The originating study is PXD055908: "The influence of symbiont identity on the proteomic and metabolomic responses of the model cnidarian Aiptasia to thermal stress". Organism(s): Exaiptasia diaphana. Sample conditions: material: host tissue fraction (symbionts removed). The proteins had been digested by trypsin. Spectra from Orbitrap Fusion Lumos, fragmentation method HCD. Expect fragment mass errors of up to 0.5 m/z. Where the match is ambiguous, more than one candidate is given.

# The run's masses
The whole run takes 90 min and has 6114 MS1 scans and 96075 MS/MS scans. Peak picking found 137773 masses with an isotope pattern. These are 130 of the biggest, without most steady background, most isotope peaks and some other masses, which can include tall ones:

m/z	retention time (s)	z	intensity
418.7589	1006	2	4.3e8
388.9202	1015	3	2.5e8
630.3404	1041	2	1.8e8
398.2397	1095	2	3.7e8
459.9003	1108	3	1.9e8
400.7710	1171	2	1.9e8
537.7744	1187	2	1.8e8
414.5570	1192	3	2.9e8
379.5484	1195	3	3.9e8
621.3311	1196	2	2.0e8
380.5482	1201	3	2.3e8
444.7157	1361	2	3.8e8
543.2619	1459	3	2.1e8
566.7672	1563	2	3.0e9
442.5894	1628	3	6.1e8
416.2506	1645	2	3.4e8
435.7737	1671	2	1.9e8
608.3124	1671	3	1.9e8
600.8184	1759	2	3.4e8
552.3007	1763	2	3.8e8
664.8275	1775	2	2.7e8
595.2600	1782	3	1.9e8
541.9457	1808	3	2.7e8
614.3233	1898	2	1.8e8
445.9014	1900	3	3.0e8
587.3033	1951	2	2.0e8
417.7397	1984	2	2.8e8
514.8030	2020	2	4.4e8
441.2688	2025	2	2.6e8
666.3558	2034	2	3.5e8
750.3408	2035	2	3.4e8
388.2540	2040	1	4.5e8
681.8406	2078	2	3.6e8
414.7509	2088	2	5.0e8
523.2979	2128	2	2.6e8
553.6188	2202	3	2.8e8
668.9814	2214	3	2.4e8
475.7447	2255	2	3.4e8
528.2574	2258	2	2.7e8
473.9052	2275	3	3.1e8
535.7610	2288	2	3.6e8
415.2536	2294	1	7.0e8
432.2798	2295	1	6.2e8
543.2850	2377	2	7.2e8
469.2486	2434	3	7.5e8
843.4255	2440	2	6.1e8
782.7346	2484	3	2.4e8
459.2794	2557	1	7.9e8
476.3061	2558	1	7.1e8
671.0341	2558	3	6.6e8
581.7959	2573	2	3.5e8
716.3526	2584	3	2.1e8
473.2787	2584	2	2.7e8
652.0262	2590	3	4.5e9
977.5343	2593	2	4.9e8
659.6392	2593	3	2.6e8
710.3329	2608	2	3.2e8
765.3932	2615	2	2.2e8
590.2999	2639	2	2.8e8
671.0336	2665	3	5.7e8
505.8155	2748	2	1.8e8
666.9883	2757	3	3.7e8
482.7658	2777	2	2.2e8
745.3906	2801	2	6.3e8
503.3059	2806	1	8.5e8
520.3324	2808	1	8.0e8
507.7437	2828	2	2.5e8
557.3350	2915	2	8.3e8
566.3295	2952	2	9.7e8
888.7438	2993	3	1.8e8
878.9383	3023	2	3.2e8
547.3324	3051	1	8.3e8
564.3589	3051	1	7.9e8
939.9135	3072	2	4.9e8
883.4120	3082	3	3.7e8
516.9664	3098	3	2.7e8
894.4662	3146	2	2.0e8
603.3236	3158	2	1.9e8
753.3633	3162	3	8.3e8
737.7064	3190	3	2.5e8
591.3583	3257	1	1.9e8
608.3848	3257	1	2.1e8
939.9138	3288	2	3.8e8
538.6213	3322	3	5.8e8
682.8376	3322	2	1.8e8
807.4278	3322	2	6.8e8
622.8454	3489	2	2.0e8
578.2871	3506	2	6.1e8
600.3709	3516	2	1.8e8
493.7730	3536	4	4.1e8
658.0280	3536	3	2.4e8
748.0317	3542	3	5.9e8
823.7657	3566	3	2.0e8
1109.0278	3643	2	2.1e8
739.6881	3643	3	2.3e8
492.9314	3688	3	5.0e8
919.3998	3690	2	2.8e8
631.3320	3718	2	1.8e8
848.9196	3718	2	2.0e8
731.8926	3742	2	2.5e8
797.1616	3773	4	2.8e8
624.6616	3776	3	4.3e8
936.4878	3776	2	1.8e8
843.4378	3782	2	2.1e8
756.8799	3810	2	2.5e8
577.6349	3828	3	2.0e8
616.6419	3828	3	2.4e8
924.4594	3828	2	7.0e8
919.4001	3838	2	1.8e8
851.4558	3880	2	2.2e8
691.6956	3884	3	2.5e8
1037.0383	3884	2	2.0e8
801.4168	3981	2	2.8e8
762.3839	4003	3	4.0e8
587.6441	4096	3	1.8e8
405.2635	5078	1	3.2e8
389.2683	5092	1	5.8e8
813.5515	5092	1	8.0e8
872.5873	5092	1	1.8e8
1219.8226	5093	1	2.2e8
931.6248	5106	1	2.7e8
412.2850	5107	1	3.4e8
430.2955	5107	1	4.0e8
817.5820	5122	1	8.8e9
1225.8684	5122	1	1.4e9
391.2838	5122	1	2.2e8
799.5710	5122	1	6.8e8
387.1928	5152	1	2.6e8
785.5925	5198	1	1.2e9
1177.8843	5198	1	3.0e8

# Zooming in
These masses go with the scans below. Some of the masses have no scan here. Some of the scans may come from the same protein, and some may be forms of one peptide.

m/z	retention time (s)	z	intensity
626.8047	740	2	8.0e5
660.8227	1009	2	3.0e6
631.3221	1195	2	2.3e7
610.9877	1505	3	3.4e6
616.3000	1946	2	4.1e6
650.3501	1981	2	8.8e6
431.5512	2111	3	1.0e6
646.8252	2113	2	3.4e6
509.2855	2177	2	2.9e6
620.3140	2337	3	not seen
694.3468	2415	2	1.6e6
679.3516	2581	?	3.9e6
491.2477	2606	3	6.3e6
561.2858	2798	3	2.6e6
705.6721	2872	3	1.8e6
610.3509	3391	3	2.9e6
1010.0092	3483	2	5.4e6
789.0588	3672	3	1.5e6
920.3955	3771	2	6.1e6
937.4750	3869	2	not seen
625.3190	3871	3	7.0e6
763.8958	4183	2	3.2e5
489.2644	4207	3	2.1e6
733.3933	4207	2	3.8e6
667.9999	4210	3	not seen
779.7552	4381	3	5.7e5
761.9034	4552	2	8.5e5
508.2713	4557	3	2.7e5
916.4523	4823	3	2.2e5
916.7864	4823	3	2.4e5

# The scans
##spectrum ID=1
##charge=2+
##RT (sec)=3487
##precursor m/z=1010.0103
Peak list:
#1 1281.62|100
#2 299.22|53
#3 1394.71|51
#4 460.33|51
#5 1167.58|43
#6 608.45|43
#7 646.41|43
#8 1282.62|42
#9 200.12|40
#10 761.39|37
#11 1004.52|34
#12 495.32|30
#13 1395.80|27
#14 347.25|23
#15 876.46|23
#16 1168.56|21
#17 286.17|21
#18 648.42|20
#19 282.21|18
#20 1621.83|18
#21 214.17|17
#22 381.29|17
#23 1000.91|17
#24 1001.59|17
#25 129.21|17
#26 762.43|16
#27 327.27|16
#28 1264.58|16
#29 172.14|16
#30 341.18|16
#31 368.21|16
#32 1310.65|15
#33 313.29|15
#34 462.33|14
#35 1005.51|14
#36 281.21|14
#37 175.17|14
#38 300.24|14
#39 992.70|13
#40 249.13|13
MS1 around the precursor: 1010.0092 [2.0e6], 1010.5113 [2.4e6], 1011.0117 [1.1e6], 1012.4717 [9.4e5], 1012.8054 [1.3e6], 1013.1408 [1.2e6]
Leading candidate: QAVVNLINYQDDADLATR
Posterior probability: 99%
Close rivals: none
Annotated peaks: a2 at 172.14; y1 at 175.17; b2 at 200.12; b3-18 at 281.21; b3-17 at 282.21; b3 at 299.22; y3 at 347.25; b4-17 at 381.29; y4 at 460.33; b5-17 at 495.32; b6-17 at 608.45; y6 at 646.41; y7 at 761.39; y7 isotope at 762.43; y8 at 876.46; precursor-18(2+) at 1000.91; y9 at 1004.52; y9 isotope at 1005.51; y10 at 1167.58; y10 isotope at 1168.56; y11-17 at 1264.58; y11 at 1281.62; y11 isotope at 1282.62; y12 at 1394.71; y12 isotope at 1395.80; y14 at 1621.83

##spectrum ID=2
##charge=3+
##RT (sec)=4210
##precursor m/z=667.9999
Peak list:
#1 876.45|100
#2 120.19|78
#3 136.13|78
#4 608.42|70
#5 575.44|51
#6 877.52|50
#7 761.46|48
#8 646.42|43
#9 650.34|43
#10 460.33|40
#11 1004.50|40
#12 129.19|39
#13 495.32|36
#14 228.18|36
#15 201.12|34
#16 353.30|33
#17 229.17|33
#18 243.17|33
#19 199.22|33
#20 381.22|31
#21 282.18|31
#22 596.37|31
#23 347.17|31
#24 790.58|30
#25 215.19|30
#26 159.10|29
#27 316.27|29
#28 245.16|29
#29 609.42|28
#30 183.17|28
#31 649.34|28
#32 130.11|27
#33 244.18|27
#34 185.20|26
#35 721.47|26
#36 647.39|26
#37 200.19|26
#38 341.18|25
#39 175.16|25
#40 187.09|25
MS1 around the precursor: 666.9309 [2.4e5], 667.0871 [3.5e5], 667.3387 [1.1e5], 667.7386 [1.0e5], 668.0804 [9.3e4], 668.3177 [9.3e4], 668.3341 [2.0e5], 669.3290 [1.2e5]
Against scan 1, the neutral mass is about 17.03 Da lighter. The peaks in common include scan 1's y1, y3, y4, y6, y7, y8 and y9. Moved by the same mass: that scan's b2 to 183.17, b3 to 282.18.
Leading candidate: (-17.03)-QAVVNLINYQDDADLATR
Posterior probability: 99%
Close rivals: none
Annotated peaks: immonium Y at 136.13; y1 at 175.16; b2 at 183.17; b3 at 282.18; y3 at 347.17; b4 at 381.22; y4 at 460.33; b5 at 495.32; y5 at 575.44; b6 at 608.42; b6 isotope at 609.42; y6 at 646.42; b7 at 721.47; y7 at 761.46; y8 at 876.45; y8 isotope at 877.52; y9 at 1004.50

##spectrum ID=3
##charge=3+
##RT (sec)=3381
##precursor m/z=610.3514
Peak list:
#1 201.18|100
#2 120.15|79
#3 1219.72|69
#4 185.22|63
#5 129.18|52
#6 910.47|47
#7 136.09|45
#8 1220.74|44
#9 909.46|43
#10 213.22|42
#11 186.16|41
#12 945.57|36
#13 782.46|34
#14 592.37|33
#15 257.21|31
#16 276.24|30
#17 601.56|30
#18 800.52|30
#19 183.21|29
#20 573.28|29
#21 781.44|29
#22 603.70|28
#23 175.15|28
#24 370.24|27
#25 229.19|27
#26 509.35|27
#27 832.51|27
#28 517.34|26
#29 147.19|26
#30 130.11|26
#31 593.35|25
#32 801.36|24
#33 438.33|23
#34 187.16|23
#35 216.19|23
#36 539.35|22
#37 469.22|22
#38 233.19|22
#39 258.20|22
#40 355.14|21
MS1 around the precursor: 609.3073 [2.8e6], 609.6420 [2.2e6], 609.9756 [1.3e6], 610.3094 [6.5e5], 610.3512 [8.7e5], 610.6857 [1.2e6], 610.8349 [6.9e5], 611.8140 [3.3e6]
Leading candidate: VLLGAGVPGIENVANLHR
Posterior probability: 80%
Close rivals: LIQAFNIWLKIPDEK at M+1 (prob. 10%)
The evidence is split between these peptides.
Annotated peaks, taking the likeliest candidate: y1 at 175.15; a2 at 185.22; b2 at 213.22; y4 at 539.35; y5-18 or b7-18 at 592.37; b13-18(2+) or y11-18(2+) at 601.56; y11 or b13 at 1219.72

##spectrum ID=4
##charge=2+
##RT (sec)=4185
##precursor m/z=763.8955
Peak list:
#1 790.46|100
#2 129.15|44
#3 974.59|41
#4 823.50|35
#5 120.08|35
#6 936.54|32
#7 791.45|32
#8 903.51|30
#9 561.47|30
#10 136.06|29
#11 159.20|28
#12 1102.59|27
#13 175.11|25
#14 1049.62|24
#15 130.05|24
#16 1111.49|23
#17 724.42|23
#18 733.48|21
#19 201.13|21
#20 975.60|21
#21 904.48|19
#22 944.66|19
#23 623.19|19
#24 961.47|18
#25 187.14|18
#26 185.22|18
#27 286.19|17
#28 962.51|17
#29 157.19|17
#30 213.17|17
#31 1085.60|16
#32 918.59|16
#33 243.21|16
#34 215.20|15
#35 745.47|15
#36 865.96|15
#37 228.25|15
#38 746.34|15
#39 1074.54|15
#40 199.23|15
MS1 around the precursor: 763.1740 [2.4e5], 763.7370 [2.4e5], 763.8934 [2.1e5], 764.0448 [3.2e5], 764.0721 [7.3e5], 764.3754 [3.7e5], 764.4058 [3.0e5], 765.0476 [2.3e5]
Leading candidate: SGEGFLLVFSVTDR
Posterior probability: 90%
Close rivals: none
Annotated peaks: immonium F at 120.08; y1-18 at 157.19; y1 at 175.11; y6 at 724.42; y7 at 823.50; y8-18 at 918.59; y8 at 936.54; y9 at 1049.62

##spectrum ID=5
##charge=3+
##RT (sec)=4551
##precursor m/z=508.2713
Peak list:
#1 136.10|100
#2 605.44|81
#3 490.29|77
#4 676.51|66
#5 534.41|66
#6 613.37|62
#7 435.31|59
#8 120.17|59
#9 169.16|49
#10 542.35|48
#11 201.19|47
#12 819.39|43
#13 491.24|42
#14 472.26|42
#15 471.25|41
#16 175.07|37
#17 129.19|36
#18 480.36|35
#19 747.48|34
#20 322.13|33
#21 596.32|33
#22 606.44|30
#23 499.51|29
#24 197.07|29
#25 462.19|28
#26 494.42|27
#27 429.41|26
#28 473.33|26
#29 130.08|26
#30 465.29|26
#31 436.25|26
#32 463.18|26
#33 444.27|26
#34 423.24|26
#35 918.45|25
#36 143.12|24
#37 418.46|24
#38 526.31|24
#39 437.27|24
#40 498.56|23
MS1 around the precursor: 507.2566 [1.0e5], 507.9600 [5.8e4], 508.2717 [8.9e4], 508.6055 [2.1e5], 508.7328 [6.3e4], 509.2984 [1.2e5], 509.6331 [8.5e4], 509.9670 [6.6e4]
Leading candidate: (+57.02)-NEGIAAYAAAVLFR
Posterior probability: 60%
Close rivals: NE(+57.02)GIAAYAAAVLFR (prob. 10%); none of these (prob. 30%)
The site of the modification is ambiguous.
Annotated peaks, taking the likeliest candidate: immonium F at 120.17; immonium Y at 136.10; y1 at 175.07; y2 at 322.13; y3 at 435.31; b4 at 471.25; y4 at 534.41; b5 at 542.35; b6-17 at 596.32; y5 at 605.44; y5 isotope at 606.44; b6 at 613.37; y6 at 676.51; y7 at 747.48; b9 at 918.45

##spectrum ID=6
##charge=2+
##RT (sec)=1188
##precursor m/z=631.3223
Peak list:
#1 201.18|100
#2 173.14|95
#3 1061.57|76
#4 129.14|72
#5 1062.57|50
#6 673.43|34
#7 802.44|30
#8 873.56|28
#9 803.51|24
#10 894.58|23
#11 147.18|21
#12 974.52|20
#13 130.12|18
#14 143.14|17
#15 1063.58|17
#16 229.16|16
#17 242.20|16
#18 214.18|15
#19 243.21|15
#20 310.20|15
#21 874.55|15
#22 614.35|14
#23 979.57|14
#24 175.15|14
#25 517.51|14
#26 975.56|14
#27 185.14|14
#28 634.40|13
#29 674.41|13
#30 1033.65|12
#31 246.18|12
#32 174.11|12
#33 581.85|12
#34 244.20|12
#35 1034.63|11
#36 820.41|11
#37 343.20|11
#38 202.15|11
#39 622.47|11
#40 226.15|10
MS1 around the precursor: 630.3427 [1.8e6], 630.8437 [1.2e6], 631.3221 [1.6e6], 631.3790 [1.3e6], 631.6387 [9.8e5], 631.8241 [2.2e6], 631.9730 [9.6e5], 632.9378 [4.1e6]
Leading candidate: TVSTAEGQELAR
Posterior probability: 99%
Close rivals: none
Annotated peaks: a2 at 173.14; y1 at 175.15; b2 at 201.18; y2-17 at 229.16; y2 at 246.18; precursor-18(2+) at 622.47; y6 at 673.43; y6 isotope at 674.41; y7 at 802.44; y8 at 873.56; y8 isotope at 874.55; y9 at 974.52; y9 isotope at 975.56; y10 at 1061.57; y10 isotope at 1062.57

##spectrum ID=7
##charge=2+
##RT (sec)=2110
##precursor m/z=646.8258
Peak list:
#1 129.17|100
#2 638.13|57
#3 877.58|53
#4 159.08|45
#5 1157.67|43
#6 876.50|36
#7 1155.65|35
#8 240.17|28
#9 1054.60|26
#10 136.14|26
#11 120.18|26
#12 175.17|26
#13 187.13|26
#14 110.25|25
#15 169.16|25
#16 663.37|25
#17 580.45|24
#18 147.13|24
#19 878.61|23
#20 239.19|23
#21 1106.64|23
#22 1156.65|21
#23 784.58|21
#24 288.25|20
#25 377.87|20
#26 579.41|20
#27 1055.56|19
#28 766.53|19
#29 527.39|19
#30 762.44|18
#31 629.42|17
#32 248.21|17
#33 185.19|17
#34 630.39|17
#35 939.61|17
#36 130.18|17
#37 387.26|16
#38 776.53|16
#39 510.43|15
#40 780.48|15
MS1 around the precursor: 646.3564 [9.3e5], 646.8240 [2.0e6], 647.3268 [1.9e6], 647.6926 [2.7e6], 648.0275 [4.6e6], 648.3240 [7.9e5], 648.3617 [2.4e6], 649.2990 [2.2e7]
Leading candidate: SVDNPTVYEIR
Posterior probability: 99%
Close rivals: none
Annotated peaks: immonium Y at 136.14; a2 at 159.08; b2-18 at 169.16; y1 at 175.17; b2 at 187.13; y2 at 288.25; y4 at 580.45; precursor-18(2+) at 638.13; y6-18 at 762.44; y6 at 780.48; b8 at 876.50; y7 at 877.58; y7 isotope at 878.61; y9 at 1106.64

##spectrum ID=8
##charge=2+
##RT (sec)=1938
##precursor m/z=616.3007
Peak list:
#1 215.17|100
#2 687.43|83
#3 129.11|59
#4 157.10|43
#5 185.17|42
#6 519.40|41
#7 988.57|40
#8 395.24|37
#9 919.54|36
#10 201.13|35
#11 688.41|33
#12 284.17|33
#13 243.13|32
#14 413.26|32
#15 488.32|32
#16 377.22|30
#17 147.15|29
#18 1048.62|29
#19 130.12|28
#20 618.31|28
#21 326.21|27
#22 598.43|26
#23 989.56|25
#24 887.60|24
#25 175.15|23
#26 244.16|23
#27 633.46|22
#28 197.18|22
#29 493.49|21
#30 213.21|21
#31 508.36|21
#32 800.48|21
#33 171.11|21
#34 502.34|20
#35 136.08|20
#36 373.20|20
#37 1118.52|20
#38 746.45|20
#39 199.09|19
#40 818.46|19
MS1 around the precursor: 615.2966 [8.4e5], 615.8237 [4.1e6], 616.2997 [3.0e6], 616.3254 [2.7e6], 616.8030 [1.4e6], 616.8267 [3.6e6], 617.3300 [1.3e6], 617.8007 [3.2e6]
Leading candidate: no confident match

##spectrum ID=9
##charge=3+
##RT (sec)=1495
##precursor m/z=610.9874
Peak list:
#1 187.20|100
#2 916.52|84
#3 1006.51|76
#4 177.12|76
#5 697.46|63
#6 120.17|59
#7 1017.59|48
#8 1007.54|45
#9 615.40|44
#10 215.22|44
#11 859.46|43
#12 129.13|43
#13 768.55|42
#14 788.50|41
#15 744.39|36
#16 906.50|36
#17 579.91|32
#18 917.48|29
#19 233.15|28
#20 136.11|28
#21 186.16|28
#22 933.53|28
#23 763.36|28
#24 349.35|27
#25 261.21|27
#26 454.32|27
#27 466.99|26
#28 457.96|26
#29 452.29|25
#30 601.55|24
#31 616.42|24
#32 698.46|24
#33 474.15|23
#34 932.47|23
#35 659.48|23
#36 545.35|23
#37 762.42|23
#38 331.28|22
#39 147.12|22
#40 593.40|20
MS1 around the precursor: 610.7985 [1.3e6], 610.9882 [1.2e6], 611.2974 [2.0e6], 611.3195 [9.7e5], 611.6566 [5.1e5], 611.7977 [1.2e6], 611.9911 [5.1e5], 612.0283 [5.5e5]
Leading candidate: HGTGVYFTSIAPNKNPK
Posterior probability: 99%
Close rivals: none
Annotated peaks: immonium F at 120.17; y1-18 at 129.13; immonium Y at 136.11; y1 at 147.12; b4(2+) or b2-18 at 177.12; y6(2+) at 349.35; b5 at 452.29; b9-18(2+) at 466.99; b6 at 615.40; y6 at 697.46; y6 isotope at 698.46; b7-18 at 744.39; b7 at 762.42; y7 at 768.55; b9-18 at 932.47

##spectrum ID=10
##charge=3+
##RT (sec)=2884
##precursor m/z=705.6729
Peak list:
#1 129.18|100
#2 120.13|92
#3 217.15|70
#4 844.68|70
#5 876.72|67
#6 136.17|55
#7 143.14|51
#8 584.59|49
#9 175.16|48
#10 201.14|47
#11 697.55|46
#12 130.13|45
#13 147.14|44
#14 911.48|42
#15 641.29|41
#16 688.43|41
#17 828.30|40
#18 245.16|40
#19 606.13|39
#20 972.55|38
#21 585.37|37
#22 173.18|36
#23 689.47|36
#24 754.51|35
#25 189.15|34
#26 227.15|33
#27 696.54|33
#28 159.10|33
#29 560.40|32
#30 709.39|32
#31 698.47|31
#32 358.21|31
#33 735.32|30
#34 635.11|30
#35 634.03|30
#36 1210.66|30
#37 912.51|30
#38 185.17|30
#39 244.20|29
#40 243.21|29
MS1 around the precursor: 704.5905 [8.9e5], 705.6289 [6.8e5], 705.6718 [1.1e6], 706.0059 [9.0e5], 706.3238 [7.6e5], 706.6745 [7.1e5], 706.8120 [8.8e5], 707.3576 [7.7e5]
Leading candidate: SEFPM(+15.99)IIAGNKSDLEYER
Posterior probability: 99%
Close rivals: none
Annotated peaks: immonium F at 120.13; immonium Y at 136.17; y1 at 175.16; a2 at 189.15; b2 at 217.15; y10(2+) at 606.13; y16(3+) at 634.03; y11(2+) at 641.29; y5 at 709.39; y13(2+) at 754.51; y14(2+) at 828.30; y15(2+) at 876.72; y7 at 911.48; y7 isotope at 912.51; y10 at 1210.66

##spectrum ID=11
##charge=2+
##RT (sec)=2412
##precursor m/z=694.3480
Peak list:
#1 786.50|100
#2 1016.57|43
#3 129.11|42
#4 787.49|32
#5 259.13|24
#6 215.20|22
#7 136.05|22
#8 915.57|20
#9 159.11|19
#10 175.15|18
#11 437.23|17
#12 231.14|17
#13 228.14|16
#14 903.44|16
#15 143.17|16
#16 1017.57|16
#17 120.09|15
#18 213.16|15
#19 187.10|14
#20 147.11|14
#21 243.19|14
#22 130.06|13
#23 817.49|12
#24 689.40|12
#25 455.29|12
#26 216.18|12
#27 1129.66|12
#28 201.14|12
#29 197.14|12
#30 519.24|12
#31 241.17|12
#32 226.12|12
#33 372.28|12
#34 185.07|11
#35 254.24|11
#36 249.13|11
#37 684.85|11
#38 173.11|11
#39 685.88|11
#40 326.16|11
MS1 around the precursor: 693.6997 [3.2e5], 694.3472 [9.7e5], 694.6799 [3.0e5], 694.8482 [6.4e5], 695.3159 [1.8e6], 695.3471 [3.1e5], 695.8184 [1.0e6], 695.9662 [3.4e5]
Leading candidate: EEITEPAVC(+57.02)ALR
Posterior probability: 99%
Close rivals: none
Annotated peaks: y1 at 175.15; a2 at 231.14; b2-18 at 241.17; b2 at 259.13; b3 at 372.28; b4-18 at 455.29; y4 at 519.24; y6 at 689.40; y7 at 786.50; y7 isotope at 787.49; y8 at 915.57; y9 at 1016.57; y9 isotope at 1017.57; y10 at 1129.66

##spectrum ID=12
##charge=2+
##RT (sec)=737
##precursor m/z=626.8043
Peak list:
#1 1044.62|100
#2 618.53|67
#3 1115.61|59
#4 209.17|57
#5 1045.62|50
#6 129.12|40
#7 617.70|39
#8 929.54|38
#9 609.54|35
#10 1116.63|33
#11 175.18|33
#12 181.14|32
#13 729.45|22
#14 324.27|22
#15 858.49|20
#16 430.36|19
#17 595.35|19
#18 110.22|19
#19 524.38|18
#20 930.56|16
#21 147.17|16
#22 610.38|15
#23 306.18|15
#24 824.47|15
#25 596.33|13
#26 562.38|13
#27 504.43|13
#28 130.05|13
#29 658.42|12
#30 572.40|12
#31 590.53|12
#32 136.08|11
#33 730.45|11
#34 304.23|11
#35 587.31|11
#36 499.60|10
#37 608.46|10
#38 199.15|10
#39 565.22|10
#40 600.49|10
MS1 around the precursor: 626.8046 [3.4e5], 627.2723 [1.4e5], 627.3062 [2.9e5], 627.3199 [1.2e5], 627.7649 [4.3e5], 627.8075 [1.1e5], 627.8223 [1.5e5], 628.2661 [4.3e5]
Leading candidate: HADAEAAQNAVR
Posterior probability: 99%
Close rivals: none
Annotated peaks: y1 at 175.18; a2 at 181.14; b2 at 209.17; b3-18 at 306.18; b3 at 324.27; b5 at 524.38; y5 at 587.31; b6 at 595.35; precursor-18(2+) at 617.70; y6 at 658.42; y7 at 729.45; y7 isotope at 730.45; y8 at 858.49; y9 at 929.54; y9 isotope at 930.56; y10 at 1044.62; y10 isotope at 1045.62; y11 at 1115.61; y11 isotope at 1116.63

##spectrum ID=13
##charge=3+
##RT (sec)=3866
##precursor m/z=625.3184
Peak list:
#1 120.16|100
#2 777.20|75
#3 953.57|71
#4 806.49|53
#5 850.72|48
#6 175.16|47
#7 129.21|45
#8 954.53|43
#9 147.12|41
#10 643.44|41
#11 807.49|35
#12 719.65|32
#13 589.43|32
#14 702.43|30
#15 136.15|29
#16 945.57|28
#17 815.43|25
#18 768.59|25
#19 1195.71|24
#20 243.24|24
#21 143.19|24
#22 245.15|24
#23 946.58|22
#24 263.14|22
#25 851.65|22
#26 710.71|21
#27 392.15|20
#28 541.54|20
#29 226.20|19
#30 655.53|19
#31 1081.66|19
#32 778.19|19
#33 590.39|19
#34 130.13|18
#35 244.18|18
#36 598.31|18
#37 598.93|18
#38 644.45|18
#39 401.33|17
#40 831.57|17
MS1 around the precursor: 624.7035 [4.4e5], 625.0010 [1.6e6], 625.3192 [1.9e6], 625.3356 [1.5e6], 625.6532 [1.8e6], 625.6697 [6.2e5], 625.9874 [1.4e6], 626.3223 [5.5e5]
Leading candidate: SSFDEINKFYNQILR
Posterior probability: 99%
Close rivals: none
Annotated peaks: immonium F at 120.16; immonium Y at 136.15; a2 at 147.12; y1 or b2 at 175.16; y3 at 401.33; y8(2+) at 541.54; y9(2+) at 598.31; y5 at 643.44; y5 isotope at 644.45; y11(2+) at 719.65; y12(2+) at 777.20; y6 at 806.49; y6 isotope at 807.49; y13(2+) or b14(2+) at 850.72; y7 at 953.57; y7 isotope at 954.53; y8 at 1081.66; y9 at 1195.71

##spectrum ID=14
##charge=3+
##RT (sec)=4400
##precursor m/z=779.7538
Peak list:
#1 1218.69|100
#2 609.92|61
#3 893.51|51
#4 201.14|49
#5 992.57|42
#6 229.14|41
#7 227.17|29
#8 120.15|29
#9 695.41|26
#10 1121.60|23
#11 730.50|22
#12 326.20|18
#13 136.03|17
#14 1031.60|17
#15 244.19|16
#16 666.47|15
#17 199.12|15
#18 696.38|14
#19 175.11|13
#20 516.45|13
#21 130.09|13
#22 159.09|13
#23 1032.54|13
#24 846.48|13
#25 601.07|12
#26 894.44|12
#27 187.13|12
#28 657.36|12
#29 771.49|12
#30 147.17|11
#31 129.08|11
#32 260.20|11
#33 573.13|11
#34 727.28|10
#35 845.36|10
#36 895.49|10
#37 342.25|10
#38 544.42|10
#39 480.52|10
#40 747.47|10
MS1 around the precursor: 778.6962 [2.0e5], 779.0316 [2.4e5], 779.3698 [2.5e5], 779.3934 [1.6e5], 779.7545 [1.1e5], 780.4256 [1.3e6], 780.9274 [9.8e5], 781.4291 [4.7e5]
Leading candidate: DQLYLLVEFAQHGSLISYLK
Posterior probability: 70%
Close rivals: none of these (prob. 30%)
Annotated peaks: immonium F at 120.15; y1-18 at 129.08; y1-17 at 130.09; immonium Y at 136.03; y1 at 147.17; b2-17 at 227.17; b2 at 244.19; y2 at 260.20; y10(2+) at 573.13; b7 at 845.36; b9 at 1121.60

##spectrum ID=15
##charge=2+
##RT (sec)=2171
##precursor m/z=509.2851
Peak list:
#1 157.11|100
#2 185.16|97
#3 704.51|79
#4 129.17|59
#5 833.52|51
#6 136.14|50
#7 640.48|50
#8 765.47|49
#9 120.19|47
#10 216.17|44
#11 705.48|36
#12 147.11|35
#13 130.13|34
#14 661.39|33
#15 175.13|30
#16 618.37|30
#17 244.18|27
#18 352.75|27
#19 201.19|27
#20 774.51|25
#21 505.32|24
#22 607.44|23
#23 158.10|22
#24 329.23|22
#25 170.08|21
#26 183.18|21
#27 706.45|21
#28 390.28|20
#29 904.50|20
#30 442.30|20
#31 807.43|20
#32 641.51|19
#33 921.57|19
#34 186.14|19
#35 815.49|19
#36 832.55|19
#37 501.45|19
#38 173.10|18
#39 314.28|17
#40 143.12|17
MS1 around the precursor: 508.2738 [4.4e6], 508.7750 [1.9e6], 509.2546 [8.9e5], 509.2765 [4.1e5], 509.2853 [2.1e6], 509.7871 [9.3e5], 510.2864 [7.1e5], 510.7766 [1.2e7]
Leading candidate: LAEPSLM(+15.99)LK
Posterior probability: 99%
Close rivals: none
Annotated peaks: y1-18 at 129.17; y1 at 147.11; a2 at 157.11; b2 at 185.16; b3 at 314.28; y6(2+) at 352.75; y3-17 at 390.28; y5 at 607.44; y6 at 704.51; y6 isotope at 705.48; y7-18 at 815.49; y7 at 833.52; y8 at 904.50

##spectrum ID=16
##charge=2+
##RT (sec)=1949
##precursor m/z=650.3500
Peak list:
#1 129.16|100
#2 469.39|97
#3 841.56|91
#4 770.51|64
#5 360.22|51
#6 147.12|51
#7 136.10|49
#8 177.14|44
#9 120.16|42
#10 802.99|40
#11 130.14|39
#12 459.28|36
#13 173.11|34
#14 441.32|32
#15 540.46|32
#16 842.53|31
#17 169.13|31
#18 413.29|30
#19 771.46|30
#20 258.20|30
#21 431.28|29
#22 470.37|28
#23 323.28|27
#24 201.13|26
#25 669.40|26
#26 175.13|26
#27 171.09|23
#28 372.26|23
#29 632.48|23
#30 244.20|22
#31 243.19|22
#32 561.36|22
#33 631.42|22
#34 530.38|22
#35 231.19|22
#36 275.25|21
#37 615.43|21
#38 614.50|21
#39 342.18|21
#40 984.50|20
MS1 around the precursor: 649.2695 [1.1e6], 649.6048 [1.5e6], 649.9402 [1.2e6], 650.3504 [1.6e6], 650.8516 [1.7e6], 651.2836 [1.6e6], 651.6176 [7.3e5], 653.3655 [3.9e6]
Leading candidate: (-17.03)-QFTVATEAPPKK
Posterior probability: 99%
Close rivals: none
Annotated peaks: immonium F at 120.16; y1-18 at 129.16; y1 at 147.12; a2 at 231.19; y2-17 at 258.20; y2 at 275.25; b3-18 at 342.18; b3 at 360.22; y3 at 372.26; a4 at 431.28; b4-18 at 441.32; b4 at 459.28; y4 at 469.39; y4 isotope at 470.37; b5 at 530.38; y5 at 540.46; b6 at 631.42; y6 at 669.40; y7 at 770.51; y7 isotope at 771.46; y8 at 841.56; y8 isotope at 842.53

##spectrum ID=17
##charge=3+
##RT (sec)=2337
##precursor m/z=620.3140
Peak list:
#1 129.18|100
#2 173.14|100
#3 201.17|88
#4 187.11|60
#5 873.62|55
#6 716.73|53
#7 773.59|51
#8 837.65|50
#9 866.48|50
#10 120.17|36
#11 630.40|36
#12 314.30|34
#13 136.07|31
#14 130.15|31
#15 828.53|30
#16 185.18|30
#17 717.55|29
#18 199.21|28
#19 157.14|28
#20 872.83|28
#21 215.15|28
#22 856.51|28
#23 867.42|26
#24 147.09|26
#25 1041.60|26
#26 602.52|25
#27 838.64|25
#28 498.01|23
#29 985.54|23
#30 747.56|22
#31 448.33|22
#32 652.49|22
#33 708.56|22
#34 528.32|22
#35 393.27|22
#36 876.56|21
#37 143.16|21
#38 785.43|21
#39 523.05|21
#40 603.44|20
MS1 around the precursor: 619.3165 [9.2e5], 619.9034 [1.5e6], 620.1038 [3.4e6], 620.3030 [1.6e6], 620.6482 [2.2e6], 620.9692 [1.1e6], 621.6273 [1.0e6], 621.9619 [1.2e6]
Leading candidate: SILLNNYDDAGHVVNSK
Posterior probability: 90%
Close rivals: none
Annotated peaks: y1-18 at 129.18; immonium Y at 136.07; y1 at 147.09; a2 at 173.14; b2 at 201.17; b3 at 314.30; y5-18 at 528.32; y13(2+) at 716.73; b14-18(2+) at 747.56; y14(2+) at 773.59; y10 at 1041.60

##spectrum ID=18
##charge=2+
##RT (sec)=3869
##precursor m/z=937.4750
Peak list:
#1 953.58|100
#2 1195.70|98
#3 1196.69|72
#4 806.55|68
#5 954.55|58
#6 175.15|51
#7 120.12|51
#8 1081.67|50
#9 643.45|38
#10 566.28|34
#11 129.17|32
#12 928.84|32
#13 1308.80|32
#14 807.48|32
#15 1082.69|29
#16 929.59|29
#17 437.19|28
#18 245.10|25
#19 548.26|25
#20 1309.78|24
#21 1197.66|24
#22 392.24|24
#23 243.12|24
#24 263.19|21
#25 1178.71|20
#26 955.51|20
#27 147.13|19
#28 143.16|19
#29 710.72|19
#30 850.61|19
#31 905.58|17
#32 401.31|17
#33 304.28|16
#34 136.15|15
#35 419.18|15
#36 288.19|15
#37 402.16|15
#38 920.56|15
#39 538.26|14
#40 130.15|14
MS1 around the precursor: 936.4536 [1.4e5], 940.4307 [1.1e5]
The same neutral mass as scan 13, at another charge and at about the same time. The peaks in common include that scan's y3, y5, y6, y7, y8 and y9.
Leading candidate: SSFDEINKFYNQILR
Posterior probability: 99%
Close rivals: none
Annotated peaks: immonium F at 120.12; immonium Y at 136.15; a2 at 147.13; y1 or b2 at 175.15; y2 at 288.19; b3-18 at 304.28; y3 at 401.31; b4-18 at 419.18; b4 at 437.19; a5 at 538.26; b5-18 at 548.26; b5 at 566.28; y5 at 643.45; y6 at 806.55; y6 isotope at 807.48; y13(2+) or b14(2+) at 850.61; precursor-18(2+) at 928.84; y7 at 953.58; y7 isotope at 954.55; y8 at 1081.67; y8 isotope at 1082.69; y9-17 at 1178.71; y9 at 1195.70; y9 isotope at 1196.69; y10 at 1308.80; y10 isotope at 1309.78

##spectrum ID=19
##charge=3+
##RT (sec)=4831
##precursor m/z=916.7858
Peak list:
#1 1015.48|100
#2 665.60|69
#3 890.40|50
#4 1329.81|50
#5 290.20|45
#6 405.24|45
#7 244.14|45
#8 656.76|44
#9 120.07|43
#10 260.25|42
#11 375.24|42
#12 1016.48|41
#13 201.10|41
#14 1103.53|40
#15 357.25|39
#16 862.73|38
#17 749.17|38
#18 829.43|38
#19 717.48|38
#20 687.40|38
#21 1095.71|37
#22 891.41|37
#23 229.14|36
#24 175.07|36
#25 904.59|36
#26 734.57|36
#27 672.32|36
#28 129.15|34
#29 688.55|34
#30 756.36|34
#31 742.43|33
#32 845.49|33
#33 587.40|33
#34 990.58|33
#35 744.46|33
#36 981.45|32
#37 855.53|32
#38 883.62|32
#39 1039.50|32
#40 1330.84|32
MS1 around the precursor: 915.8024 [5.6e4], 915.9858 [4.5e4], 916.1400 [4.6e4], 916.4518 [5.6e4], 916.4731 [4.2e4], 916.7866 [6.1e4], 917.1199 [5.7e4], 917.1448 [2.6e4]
Leading candidate: TNTGDTPLTLC(+57.02)EDPELQQFLVDLK at M+1
Posterior probability: 90%
Close rivals: none
Annotated peaks: immonium F at 120.07; y1-18 at 129.15; y2 at 260.25; y3 at 375.24; y5 at 587.40; y11(2+) at 665.60; b7 at 687.40; y6 at 734.57; y7 at 862.73; y8 at 990.58; y11 at 1329.81; y11 isotope at 1330.84

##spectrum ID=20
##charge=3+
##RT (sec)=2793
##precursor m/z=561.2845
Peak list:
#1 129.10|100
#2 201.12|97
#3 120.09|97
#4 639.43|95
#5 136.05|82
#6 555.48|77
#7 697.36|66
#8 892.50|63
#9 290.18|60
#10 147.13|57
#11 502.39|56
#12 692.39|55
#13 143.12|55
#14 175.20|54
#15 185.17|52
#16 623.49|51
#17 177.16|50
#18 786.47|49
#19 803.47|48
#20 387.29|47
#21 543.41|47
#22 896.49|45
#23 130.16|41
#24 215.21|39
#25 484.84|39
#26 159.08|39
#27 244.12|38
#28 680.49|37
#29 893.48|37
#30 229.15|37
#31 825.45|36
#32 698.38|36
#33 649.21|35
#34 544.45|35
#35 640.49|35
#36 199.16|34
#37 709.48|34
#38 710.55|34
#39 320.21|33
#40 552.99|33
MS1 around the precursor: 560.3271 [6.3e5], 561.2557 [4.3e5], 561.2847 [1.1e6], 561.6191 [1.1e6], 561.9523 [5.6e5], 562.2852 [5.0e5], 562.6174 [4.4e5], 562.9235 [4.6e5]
Leading candidate: (-17.03)-QRTNVDQAFHDLVR
Posterior probability: 99%
Close rivals: none
Annotated peaks: immonium F at 120.09; y1 at 175.20; b3(2+) at 185.17; y3 at 387.29; y4 at 502.39; precursor-18(3+) at 555.48; y5 at 639.43; y5 isotope at 640.49; b6 at 697.36; b6 isotope at 698.38; y6 at 786.47; b7 at 825.45; b8 at 896.49

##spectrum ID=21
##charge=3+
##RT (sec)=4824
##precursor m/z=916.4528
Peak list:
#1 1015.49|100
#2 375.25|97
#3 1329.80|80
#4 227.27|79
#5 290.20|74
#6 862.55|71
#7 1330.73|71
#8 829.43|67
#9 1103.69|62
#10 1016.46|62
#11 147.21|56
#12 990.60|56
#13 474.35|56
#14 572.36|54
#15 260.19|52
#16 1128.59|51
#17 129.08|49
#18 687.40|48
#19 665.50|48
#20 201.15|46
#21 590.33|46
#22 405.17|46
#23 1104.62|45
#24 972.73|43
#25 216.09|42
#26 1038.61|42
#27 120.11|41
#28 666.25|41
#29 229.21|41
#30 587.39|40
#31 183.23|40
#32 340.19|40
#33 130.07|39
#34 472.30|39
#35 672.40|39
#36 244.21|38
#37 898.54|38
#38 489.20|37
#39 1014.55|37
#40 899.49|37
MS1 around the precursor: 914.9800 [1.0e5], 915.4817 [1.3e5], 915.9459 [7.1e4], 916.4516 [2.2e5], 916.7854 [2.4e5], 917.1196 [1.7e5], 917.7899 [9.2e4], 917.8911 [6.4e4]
Leading candidate: TNTGDTPLTLC(+57.02)EDPELQQFLVDLK
Posterior probability: 99%
Close rivals: none
Annotated peaks: immonium F at 120.11; y1 at 147.21; b2 at 216.09; y2 at 260.19; y3 at 375.25; y4 at 474.35; b5 at 489.20; y5 at 587.39; b6 at 590.33; y11(2+) at 665.50; b7 at 687.40; y7 at 862.55; y8 at 990.60; b10 at 1014.55; y9 at 1103.69; y9 isotope at 1104.62; b20-18(2+) at 1128.59; y11 at 1329.80; y11 isotope at 1330.73

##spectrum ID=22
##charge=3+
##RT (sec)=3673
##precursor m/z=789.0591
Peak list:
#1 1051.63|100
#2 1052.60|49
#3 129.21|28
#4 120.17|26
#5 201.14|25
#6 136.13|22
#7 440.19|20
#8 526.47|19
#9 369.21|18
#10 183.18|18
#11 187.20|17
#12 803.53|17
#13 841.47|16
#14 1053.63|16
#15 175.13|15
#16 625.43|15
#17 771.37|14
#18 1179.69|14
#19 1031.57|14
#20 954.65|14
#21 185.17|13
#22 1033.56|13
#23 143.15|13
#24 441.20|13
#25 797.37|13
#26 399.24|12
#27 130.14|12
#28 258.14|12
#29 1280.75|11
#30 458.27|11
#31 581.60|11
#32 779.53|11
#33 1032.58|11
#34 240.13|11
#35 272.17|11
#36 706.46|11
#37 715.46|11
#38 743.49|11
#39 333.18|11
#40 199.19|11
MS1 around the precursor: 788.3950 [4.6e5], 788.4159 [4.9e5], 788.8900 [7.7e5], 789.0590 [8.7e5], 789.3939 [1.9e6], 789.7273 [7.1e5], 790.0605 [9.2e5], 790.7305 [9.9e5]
Leading candidate: EGAEAIEAENATQPLTDLLHSR
Posterior probability: 99%
Close rivals: none
Annotated peaks: y1 at 175.13; b2 at 187.20; b3-18 at 240.13; b3 at 258.14; b4-18 at 369.21; y3 at 399.24; b5-18 at 440.19; b5 at 458.27; y9(2+) or y14-18(3+) at 526.47; y5 at 625.43; b14(2+) at 706.46; b8 at 771.37; y7 at 841.47; y8 or y17(2+) at 954.65; y9-18 at 1033.56; y9 at 1051.63; y10 at 1179.69; y11 at 1280.75

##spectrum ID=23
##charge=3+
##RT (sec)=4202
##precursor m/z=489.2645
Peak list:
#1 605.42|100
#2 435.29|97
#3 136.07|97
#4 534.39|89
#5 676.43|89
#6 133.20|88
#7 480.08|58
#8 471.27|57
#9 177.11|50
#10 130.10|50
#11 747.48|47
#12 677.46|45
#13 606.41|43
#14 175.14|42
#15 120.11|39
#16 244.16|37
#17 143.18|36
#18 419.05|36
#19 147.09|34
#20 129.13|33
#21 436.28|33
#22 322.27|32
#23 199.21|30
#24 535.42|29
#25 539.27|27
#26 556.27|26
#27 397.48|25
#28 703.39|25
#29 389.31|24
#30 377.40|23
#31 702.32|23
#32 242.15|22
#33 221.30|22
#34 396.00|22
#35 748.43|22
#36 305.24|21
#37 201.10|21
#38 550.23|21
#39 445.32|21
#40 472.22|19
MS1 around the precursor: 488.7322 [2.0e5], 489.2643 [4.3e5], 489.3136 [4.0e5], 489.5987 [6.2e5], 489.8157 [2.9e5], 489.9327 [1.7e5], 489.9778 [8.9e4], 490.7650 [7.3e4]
Leading candidate: NEGIAAYAAAVLFR
Posterior probability: 99%
Close rivals: none
Annotated peaks: immonium F at 120.11; immonium Y at 136.07; y1 at 175.14; b2 at 244.16; y2-17 at 305.24; y2 at 322.27; b8(2+) at 396.00; y3 at 435.29; y3 isotope at 436.28; y4 at 534.39; y4 isotope at 535.42; b6-17 at 539.27; b6 at 556.27; y5 at 605.42; y5 isotope at 606.41; y6 at 676.43; y6 isotope at 677.46; b7-17 at 702.32; y7 at 747.48; y7 isotope at 748.43

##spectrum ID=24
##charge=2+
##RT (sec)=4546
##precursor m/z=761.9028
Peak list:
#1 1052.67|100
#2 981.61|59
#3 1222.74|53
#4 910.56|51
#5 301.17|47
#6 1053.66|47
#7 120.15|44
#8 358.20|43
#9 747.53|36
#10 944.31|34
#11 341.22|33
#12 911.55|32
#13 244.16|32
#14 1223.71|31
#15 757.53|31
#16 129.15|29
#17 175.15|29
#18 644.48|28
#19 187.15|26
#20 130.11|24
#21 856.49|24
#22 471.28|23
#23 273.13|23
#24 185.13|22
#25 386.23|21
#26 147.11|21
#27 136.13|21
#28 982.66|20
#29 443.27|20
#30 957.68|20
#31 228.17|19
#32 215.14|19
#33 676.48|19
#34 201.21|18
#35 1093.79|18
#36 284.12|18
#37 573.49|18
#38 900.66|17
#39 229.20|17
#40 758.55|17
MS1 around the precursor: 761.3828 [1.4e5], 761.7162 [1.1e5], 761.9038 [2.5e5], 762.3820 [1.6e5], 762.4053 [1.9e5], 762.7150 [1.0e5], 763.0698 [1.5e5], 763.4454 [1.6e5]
Leading candidate: (+57.02)-NEGIAAYAAAVLFR
Posterior probability: 35%
Close rivals: NE(+57.02)GIAAYAAAVLFR (prob. 30%); none of these (prob. 35%)
The site of the modification is ambiguous.
Annotated peaks, taking the likeliest candidate: immonium F at 120.15; immonium Y at 136.13; y1 at 175.15; a2 at 273.13; b2-17 at 284.12; b2 at 301.17; b3-17 at 341.22; b3 at 358.20; a4 at 443.27; b4 at 471.28; y6 at 676.48; y7 at 747.53; y8 at 910.56; y8 isotope at 911.55; y9 at 981.61; y9 isotope at 982.66; y10 at 1052.67; y10 isotope at 1053.66; y12 at 1222.74; y12 isotope at 1223.71

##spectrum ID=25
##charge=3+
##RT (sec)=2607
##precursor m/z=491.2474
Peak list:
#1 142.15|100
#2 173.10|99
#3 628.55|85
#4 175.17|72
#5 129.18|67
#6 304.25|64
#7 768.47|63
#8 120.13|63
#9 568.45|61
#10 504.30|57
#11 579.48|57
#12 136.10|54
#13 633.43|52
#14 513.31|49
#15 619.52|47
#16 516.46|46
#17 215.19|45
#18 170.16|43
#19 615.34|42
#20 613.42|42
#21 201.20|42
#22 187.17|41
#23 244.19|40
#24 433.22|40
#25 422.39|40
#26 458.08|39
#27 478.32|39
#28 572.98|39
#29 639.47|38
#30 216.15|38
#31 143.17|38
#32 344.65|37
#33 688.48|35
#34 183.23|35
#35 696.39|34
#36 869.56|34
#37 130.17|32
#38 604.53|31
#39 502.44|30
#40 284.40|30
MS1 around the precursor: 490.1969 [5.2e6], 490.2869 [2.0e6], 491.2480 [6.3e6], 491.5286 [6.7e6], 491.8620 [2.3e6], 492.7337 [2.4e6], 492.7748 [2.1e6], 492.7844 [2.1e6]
Leading candidate: TNVDQAFH(+57.02)DLVR
Posterior probability: 70%
Close rivals: none of these (prob. 30%)
Annotated peaks: immonium F at 120.13; y1 at 175.17; y6(2+) at 422.39; y7(2+) at 458.08; y4 at 502.44; y9(2+) at 579.48; y5 at 696.39

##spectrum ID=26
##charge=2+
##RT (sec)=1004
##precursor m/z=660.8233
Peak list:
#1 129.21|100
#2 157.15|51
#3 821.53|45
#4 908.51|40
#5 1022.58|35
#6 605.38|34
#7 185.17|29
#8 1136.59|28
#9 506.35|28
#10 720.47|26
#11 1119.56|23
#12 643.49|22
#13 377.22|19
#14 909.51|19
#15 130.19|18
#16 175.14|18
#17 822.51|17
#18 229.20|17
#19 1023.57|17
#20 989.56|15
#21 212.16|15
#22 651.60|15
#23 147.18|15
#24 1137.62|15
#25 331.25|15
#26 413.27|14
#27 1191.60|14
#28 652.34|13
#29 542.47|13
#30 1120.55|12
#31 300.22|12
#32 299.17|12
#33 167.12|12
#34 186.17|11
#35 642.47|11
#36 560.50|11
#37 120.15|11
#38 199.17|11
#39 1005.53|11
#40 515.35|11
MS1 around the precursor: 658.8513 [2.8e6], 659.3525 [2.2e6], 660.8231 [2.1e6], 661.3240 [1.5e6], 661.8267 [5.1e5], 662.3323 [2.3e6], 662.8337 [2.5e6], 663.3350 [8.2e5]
Leading candidate: ALNNSTDVETTR
Posterior probability: 99%
Close rivals: none
Annotated peaks: a2 or y1-18 at 157.15; b2-18 at 167.12; y1 at 175.14; b2 at 185.17; b3 at 299.17; y3 at 377.22; b4 at 413.27; y4 at 506.35; y5 at 605.38; y6 at 720.47; y7 at 821.53; y7 isotope at 822.51; y8 at 908.51; y8 isotope at 909.51; y9-17 at 1005.53; y9 at 1022.58; y9 isotope at 1023.57; y10-17 at 1119.56; y10-17 isotope at 1120.55; y10 at 1136.59; y10 isotope at 1137.62

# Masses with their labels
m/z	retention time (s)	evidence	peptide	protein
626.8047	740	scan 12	HADAEAAQNAVR	Beta-catenin (A0A913WY16)
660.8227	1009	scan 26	ALNNSTDVETTR	Beta-catenin (A0A913WY16)
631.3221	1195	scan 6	TVSTAEGQELAR	Uncharacterized protein (A0A913XRC4)
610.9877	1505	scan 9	HGTGVYFTSIAPNKNPK	Tox-ART-HYD1 domain-containing protein (A0A913X212)
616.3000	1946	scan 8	unlabelled	-
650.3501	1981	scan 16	(-17.03)-QFTVATEAPPKK	Uncharacterized protein (A0A913XRC4)
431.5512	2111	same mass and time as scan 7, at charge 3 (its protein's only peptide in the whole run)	SVDNPTVYEIR	Signal recognition particle 19 kDa protein (A0A913X9V8) (rests on one peptide)
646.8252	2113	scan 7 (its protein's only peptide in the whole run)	SVDNPTVYEIR	Signal recognition particle 19 kDa protein (A0A913X9V8) (rests on one peptide)
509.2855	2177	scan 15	LAEPSLM(+15.99)LK	Beta-catenin (A0A913WY16)
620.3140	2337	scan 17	SILLNNYDDAGHVVNSK	Tox-ART-HYD1 domain-containing protein (A0A913X212)
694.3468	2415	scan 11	EEITEPAVC(+57.02)ALR	Beta-catenin (A0A913WY16)
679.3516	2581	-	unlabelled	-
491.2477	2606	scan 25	TNVDQAFH(+57.02)DLVR (uncertain)	Uncharacterized protein (A0A913XRC4), if the peptide is right
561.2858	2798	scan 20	(-17.03)-QRTNVDQAFHDLVR	Uncharacterized protein (A0A913XRC4)
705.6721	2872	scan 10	SEFPM(+15.99)IIAGNKSDLEYER	Uncharacterized protein (A0A913XRC4)
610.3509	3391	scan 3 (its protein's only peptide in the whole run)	VLLGAGVPGIENVANLHR (uncertain)	Cyclase (A0A913XFQ1), if the peptide is right (rests on one peptide)
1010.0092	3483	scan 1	QAVVNLINYQDDADLATR	Beta-catenin (A0A913WY16)
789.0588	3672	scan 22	EGAEAIEAENATQPLTDLLHSR	Beta-catenin (A0A913WY16)
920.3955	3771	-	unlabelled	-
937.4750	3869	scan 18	SSFDEINKFYNQILR	Uncharacterized protein (A0A913XRC4)
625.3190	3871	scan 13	SSFDEINKFYNQILR	Uncharacterized protein (A0A913XRC4)
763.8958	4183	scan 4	SGEGFLLVFSVTDR	Uncharacterized protein (A0A913XRC4)
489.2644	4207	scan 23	NEGIAAYAAAVLFR	Beta-catenin (A0A913WY16)
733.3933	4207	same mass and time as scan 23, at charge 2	NEGIAAYAAAVLFR	Beta-catenin (A0A913WY16)
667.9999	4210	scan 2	(-17.03)-QAVVNLINYQDDADLATR	Beta-catenin (A0A913WY16)
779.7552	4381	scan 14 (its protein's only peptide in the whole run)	DQLYLLVEFAQHGSLISYLK (uncertain)	receptor protein-tyrosine kinase (A0A913YMX3), if the peptide is right (rests on one peptide)
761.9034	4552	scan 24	(+57.02)-NEGIAAYAAAVLFR (only a guess)	Beta-catenin (A0A913WY16), if the peptide is right
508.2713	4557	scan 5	(+57.02)-NEGIAAYAAAVLFR (uncertain)	Beta-catenin (A0A913WY16), if the peptide is right
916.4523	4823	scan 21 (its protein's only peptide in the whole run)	TNTGDTPLTLC(+57.02)EDPELQQFLVDLK	Protein phosphatase 1 regulatory subunit 16A-like (A0A913WRA7) (rests on one peptide)
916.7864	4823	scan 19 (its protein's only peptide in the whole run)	TNTGDTPLTLC(+57.02)EDPELQQFLVDLK at M+1	Protein phosphatase 1 regulatory subunit 16A-like (A0A913WRA7) (rests on one peptide)

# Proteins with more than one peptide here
- Scans 1, 2, 11, 12, 15, 22, 23 and 26: 7 peptides of Beta-catenin (A0A913WY16). These scans cover residues 115-141, 191-202, 448-459, 465-476 and 612-647 of its 742 residues. Scans 5 and 24 may belong here too.
- Scans 4, 6, 10, 13, 16, 18 and 20: 6 peptides of Uncharacterized protein (A0A913XRC4). These scans cover residues 82-110, 115-144, 157-170 and 174-185 of its 195 residues. Scan 25 may belong here too.
- Scans 9 and 17: 2 peptides of Tox-ART-HYD1 domain-containing protein (A0A913X212). These scans cover residues 38-71 of its 123 residues.